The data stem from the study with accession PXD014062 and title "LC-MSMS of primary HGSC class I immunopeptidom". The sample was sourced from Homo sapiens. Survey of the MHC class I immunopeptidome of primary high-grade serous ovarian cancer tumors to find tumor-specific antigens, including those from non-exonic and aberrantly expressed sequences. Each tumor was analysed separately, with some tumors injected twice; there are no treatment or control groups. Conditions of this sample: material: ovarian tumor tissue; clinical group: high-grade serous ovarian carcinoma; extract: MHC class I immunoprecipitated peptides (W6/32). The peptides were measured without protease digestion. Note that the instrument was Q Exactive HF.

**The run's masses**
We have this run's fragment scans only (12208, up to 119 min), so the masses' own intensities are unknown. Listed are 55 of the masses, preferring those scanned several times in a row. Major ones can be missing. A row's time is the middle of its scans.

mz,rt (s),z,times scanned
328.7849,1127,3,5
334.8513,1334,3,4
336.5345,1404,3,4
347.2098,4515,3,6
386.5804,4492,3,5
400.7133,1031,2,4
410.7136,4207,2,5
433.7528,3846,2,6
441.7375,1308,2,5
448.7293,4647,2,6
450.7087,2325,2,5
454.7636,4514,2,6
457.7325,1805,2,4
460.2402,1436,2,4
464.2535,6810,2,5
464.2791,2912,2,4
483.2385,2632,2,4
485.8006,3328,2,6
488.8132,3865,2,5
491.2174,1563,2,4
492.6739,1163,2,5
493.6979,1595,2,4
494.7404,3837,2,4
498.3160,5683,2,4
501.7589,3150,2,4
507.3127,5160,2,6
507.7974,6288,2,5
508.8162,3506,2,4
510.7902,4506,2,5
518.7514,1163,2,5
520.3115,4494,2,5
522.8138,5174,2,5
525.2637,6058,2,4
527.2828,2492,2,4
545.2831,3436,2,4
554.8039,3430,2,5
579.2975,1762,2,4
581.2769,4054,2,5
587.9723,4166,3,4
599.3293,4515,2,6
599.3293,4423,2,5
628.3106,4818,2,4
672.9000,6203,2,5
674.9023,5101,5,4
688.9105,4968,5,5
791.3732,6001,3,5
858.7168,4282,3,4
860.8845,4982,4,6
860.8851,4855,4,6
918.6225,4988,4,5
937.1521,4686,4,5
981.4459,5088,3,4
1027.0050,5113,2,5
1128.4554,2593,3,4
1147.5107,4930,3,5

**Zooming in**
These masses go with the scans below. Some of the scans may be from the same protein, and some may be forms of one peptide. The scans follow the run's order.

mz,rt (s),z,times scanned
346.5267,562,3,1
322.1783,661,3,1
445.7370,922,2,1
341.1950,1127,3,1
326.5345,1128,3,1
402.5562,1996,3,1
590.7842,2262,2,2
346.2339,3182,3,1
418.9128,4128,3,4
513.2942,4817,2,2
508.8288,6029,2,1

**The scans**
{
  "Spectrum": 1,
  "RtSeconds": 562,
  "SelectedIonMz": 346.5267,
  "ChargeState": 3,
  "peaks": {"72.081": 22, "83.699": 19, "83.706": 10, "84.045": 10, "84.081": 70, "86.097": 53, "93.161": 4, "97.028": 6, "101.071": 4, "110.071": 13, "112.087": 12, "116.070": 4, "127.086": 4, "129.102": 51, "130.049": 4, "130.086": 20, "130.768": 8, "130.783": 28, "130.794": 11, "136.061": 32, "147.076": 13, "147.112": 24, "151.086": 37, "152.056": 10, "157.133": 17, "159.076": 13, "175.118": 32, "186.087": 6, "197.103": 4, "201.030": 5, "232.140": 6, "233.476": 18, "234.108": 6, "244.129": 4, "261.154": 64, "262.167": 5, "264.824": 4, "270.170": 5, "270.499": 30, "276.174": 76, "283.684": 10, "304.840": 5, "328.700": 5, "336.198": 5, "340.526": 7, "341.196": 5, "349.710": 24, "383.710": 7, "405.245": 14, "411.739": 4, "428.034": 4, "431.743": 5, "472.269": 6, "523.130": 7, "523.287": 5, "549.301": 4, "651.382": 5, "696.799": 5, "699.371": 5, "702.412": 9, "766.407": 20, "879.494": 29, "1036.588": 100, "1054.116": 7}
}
First choice: SAIDKM[+15.9949]TKK 0.99
Source protein: Catenin alpha-1 (CTNNA1, P35221)
Ion assignments: imm. K-NH3 (84.081), imm. L/I (86.097), y1-H2O (129.102), y7 (879.494), y1 (147.112), y1-NH3 (130.086), y6 (766.407), b2 (159.076), y6-CH4SO (702.412), p-H2O+++ (340.526), y6++ (383.710), y5 (651.382), y4 (523.287), y7-NH3++ (431.743)

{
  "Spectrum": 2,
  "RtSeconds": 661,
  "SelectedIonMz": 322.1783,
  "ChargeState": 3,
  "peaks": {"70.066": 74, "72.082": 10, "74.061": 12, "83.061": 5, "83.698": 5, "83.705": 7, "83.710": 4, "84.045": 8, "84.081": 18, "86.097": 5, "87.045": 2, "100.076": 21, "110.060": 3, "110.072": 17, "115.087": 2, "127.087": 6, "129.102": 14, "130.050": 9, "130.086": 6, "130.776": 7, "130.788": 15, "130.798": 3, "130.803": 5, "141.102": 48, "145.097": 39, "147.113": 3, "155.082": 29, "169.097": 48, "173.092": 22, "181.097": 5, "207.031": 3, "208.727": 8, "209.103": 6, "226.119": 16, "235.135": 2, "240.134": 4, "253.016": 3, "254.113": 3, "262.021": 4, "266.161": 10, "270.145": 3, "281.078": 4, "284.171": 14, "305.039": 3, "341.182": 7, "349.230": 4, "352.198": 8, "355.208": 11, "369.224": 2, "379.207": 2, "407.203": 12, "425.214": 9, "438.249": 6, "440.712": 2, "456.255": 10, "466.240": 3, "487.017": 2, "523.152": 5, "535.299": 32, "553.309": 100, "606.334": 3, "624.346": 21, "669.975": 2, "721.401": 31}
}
First choice: ATAPAPTAHK 0.99
Source protein: Histone H1.10 (H1-10, Q92522)
Ion assignments: y5 (553.309), imm. P (70.066), internal AP (169.097), internal AP-CO (141.102), a2 (145.097), y5-H2O (535.299), y7 (721.401), b2-H2O (155.082), b2 (173.092), y6 (624.346), imm. K-NH3 (84.081), imm. H (110.072), b3-H2O (226.119), y2 (284.171), y1-H2O (129.102), internal PTAH (407.203), y1++ (74.061), y3 (355.208), y4 (456.255), y2-H2O (266.161), y7-H2O++ (352.198), b4 (341.182), internal AH (209.103), y1-NH3 (130.086), y4-H2O (438.249), internal APA (240.134), y6-H2O (606.334), y1 (147.113), internal TAP (270.145)

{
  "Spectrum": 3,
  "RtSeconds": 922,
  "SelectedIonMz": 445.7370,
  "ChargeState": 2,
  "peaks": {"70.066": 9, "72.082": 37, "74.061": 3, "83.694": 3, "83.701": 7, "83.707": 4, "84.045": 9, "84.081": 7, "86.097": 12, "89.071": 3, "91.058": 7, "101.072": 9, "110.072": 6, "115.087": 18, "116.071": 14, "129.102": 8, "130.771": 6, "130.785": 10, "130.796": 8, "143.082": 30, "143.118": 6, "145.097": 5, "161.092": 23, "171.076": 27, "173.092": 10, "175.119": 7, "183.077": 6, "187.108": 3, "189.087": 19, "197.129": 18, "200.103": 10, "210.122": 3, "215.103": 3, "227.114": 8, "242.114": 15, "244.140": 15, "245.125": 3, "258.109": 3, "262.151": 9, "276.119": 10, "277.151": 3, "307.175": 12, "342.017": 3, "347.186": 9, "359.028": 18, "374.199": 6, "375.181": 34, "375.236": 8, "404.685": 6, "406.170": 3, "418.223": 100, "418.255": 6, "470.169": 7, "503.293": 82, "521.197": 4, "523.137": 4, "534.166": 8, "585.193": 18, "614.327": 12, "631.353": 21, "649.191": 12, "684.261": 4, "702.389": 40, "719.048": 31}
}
First choice: STAQGAISR 0.99
Source protein: EH domain-binding protein 1-like protein 1 (EHBP1L1, Q8N3D4)
Ion assignments: y5 (503.293), y7 (702.389), b2-H2O (171.076), a2 (161.092), y6 (631.353), b2 (189.087), b3-H2O (242.114), y2-H2O (244.140), imm. L/I (86.097), y6-NH3 (614.327), y6-H2O++ (307.175), imm. Q (101.072), y2 (262.151), imm. Q-NH3 (84.045), y3 (375.236), y1 (175.119), y2-NH3 (245.125), imm. T (74.061)

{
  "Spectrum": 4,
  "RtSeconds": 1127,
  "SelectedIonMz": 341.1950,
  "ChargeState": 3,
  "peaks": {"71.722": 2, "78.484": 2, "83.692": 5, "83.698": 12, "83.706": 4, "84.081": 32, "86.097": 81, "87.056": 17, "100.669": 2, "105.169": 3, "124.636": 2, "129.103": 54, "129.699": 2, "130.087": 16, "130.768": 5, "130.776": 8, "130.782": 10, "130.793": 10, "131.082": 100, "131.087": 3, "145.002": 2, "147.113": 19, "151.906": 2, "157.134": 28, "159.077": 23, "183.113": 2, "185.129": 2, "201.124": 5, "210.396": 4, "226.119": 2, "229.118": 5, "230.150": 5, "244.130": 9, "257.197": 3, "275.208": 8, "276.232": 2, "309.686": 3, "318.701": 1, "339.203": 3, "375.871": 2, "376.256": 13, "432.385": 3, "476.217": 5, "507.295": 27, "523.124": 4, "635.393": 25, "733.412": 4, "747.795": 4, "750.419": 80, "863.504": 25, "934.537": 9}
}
Against scan 1, the neutral mass is about 16.00 Da lighter. Shared peaks include scan 1's b2 and y1. Moved by the same mass: scan 1's y4 to 507.295, y5 to 635.393, y6 to 750.419, y7 to 863.504.
First choice: SAIDKMTKK 0.99
Source protein: Catenin alpha-1 (CTNNA1, P35221)
Ion assignments: a2 (131.082), imm. L/I (86.097), y6 (750.419), y1-H2O (129.103), imm. K-NH3 (84.081), internal AI-CO (157.134), y4 (507.295), y5 (635.393), y7 (863.504), b2 (159.077), y1 (147.113), y1-NH3 (130.087), y3 (376.256), internal DK (244.130), y8 (934.537), y2 (275.208), internal DKMT (476.217), internal ID (229.118), internal ID-CO (201.124), internal TK (230.150), y5-NH3++ (309.686), y2-H2O (257.197), internal AI (185.129)

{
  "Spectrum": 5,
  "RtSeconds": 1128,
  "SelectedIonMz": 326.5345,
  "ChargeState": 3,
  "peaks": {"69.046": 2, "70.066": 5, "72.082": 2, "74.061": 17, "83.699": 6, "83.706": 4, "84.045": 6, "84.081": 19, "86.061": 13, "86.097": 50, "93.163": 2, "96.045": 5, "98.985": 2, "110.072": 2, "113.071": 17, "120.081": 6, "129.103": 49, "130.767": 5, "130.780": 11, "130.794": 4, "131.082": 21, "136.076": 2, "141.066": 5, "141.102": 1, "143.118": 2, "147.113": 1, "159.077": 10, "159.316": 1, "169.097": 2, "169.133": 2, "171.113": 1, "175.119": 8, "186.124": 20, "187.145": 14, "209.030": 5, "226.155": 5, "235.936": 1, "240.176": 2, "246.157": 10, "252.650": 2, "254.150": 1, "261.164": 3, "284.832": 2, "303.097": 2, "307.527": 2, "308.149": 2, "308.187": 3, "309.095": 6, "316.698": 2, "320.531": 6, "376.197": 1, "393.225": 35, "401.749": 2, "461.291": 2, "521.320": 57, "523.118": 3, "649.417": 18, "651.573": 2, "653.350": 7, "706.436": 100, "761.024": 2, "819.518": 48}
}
First choice: GTIGKKFAR 0.99
Source protein: M-phase phosphoprotein 6 (MPHOSPH6, Q99547)
Ion assignments: y6 (706.436), y4 (521.320), imm. L/I (86.097), y7 (819.518), y3 (393.225), a2 (131.082), internal GK (186.124), imm. K-NH3 (84.081), y5 (649.417), imm. T (74.061), b2 (159.077), y2 (246.157), y1 (175.119), p-H2O+++ (320.531), imm. F (120.081), b2-H2O (141.066), y4++ (261.164), y5-NH3++ (316.698), y7-NH3++ (401.749), internal GKKF (461.291), y4-NH3++ (252.650), internal IG-CO (143.118), y8+++ (307.527), y3-NH3 (376.197), internal IG (171.113), b3-H2O (254.150)

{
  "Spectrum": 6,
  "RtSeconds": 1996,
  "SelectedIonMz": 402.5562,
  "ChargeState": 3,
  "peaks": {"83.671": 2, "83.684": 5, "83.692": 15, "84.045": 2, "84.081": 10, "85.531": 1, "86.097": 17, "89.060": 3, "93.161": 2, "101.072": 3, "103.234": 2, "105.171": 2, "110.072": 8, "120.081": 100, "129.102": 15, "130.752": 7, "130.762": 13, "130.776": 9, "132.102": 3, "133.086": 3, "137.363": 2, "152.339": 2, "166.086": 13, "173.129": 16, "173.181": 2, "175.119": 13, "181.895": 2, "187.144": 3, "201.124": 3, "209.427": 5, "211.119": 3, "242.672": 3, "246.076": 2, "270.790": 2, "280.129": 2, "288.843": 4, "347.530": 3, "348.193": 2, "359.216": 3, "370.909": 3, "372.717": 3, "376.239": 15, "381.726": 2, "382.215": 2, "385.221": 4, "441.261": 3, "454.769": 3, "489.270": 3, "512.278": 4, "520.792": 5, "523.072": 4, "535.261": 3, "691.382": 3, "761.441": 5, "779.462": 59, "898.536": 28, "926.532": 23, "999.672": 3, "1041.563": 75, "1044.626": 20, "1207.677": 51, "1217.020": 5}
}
First choice: ARKKGTHFNF 0.90
Source protein: Histone deacetylase complex subunit SAP18 (SAP18, O00422)
Ion assignments: imm. F (120.081), b7 (779.462), a8 (898.536), b8 (926.532), y1 (166.086), imm. K-NH3 (84.081), imm. H (110.072), b9++ (520.792), b9-NH3++ (512.278), b4++ (242.672), b2-NH3 (211.119), b8-H2O++ (454.769), y2 (280.129), b7-NH3++ (381.726)

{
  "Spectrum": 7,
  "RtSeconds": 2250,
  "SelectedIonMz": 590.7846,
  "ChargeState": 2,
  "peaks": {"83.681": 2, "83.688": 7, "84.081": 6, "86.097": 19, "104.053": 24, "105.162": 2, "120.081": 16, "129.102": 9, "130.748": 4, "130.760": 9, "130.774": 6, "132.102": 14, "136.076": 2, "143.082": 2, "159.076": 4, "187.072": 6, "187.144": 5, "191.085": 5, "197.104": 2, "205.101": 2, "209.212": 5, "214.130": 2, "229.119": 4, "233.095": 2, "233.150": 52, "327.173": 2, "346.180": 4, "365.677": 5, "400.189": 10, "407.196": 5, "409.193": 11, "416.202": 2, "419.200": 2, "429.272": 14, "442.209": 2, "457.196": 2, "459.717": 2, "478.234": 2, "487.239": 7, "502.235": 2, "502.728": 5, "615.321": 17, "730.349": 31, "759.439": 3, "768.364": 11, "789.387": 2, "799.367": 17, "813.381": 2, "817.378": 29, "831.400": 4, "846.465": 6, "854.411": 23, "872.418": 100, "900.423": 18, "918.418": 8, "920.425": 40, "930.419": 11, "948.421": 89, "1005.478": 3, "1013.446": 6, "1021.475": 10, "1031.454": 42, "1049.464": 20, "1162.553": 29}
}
First choice: GRKGTDDSMTL 0.99
Source protein: Histone deacetylase complex subunit SAP18 (SAP18, O00422)
Ion assignments: b9 (948.421), y2 (233.150), b10-H2O (1031.454), a9 (920.425), b7 (730.349), b8 (817.378), imm. M (104.053), b10 (1049.464), imm. L/I (86.097), b6 (615.321), b8-H2O (799.367), y1 (132.102), b9-H2O (930.419), b8++ (409.193), b8-H2O++ (400.189), a10 (1021.475), imm. K-NH3 (84.081), b7++ (365.677), y3-H2O (346.180), internal GT (159.076), b2 (214.130), b2-NH3 (197.104), internal MT (233.095), a8 (789.387), internal MT-CO (205.101)

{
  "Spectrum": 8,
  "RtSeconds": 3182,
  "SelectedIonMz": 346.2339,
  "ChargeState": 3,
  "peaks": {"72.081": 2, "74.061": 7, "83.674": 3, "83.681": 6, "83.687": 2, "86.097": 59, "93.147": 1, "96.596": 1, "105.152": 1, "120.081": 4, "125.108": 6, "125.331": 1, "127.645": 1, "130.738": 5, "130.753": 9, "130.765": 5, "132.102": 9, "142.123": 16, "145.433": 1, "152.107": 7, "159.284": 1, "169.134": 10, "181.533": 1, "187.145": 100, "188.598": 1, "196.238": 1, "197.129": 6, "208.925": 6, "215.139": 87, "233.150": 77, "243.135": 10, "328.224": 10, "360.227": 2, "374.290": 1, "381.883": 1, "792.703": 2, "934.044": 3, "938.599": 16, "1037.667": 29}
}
First choice: unknown

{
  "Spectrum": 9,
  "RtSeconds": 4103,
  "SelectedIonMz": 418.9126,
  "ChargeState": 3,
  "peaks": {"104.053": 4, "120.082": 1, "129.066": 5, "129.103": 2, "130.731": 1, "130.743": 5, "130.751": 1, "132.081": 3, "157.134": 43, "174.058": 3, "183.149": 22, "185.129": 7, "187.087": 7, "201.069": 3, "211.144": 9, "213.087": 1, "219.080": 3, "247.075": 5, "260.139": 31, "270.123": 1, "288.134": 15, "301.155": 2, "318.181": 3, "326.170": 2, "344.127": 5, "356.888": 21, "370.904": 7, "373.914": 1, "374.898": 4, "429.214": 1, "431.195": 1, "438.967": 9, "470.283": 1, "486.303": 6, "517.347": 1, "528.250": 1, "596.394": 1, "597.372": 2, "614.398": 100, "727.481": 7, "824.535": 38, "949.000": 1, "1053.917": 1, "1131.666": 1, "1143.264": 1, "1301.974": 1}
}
First choice: AIMDPLPLRTK 0.99
Source protein: Aryl hydrocarbon receptor (AHR, P35869)
Ion assignments: y5 (614.398), a2 (157.134), y7 (824.535), internal PL-CO (183.149), internal PL (211.144), b2 (185.129), y6 (727.481), internal MD (247.075), internal MDP (344.127), imm. M (104.053), internal MD-CO (219.080), y1-H2O (129.103), y5-NH3 (597.372), internal DPL (326.170), internal DP (213.087), y4 (517.347), y8++ (470.283), b5 (528.250), y5-H2O (596.394), b4 (431.195)

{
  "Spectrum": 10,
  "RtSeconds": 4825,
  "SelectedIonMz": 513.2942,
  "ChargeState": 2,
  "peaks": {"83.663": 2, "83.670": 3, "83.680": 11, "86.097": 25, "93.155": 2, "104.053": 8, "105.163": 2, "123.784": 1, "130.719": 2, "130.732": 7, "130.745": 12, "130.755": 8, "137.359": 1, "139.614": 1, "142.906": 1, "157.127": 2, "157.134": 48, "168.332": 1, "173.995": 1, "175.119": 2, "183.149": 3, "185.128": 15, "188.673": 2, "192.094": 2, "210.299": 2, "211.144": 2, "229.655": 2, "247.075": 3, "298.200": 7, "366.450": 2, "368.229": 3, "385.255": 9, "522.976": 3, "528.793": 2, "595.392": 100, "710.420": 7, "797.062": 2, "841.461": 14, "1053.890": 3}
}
Against scan 9, the neutral mass is about 229.14 Da lighter. The peaks in common include scan 9's b2. Moved by the same mass: that scan's y5 to 385.255 (y3 here), y7 to 595.392 (y5 here).
First choice: AIMDPLPLR 0.99
Source protein: Aryl hydrocarbon receptor (AHR, P35869)
Ion assignments: y5 (595.392), a2 (157.134), imm. L/I (86.097), b2 (185.128), y7 (841.461), y3 (385.255), imm. M (104.053), y5++ (298.200), y6 (710.420), internal PL-CO (183.149), internal MD (247.075), y3-NH3 (368.229), internal PL (211.144), y1 (175.119)

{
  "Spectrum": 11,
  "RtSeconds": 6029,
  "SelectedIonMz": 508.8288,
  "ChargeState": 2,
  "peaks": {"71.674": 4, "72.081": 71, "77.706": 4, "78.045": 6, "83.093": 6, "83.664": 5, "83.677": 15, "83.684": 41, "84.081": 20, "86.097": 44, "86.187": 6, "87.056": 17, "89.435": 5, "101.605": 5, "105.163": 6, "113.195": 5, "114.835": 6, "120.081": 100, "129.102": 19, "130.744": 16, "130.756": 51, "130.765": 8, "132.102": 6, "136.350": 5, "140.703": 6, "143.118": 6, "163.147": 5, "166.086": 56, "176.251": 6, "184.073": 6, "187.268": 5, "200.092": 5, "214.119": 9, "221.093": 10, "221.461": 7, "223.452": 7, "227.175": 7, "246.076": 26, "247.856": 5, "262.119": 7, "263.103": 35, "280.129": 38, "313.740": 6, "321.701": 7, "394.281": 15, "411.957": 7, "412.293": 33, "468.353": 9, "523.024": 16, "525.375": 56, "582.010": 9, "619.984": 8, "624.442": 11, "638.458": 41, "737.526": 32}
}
First choice: VAKLILVNF 0.99
Source protein: E3 ubiquitin-protein ligase ARIH2 (ARIH2, O95376)
Ion assignments: imm. F (120.081), imm. V (72.081), b5 (525.375), y1 (166.086), imm. L/I (86.097), b6 (638.458), y2 (280.129), y2-NH3 (263.103), b4 (412.293), b7 (737.526), imm. K-NH3 (84.081), imm. N (87.056), b4-H2O (394.281), internal VN (214.119), internal KLIL (468.353), y2-H2O (262.119), internal LI (227.175), a2 (143.118)

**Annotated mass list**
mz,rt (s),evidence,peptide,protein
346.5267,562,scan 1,SAIDKM[+15.9949]TKK,CTNNA1
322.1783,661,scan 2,ATAPAPTAHK,H1-10
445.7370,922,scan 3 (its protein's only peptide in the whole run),STAQGAISR,EHBP1L1 (rests on one peptide)
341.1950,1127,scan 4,SAIDKMTKK,CTNNA1
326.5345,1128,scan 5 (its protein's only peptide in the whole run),GTIGKKFAR,MPHOSPH6 (rests on one peptide)
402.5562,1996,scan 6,ARKKGTHFNF,SAP18
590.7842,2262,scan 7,GRKGTDDSMTL,SAP18
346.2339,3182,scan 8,no label,-
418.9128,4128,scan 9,AIMDPLPLRTK,AHR
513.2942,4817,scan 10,AIMDPLPLR,AHR
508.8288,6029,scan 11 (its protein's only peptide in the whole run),VAKLILVNF,ARIH2 (rests on one peptide)

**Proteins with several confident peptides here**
- Scans 6 and 7: 2 peptides of Histone deacetylase complex subunit SAP18 (SAP18, O00422). These scans cover residues 80-89 and 112-122 of its 153 residues.
- Scans 9 and 10: 2 peptides of Aryl hydrocarbon receptor (AHR, P35869). These scans cover residues 422-432 of its 848 residues.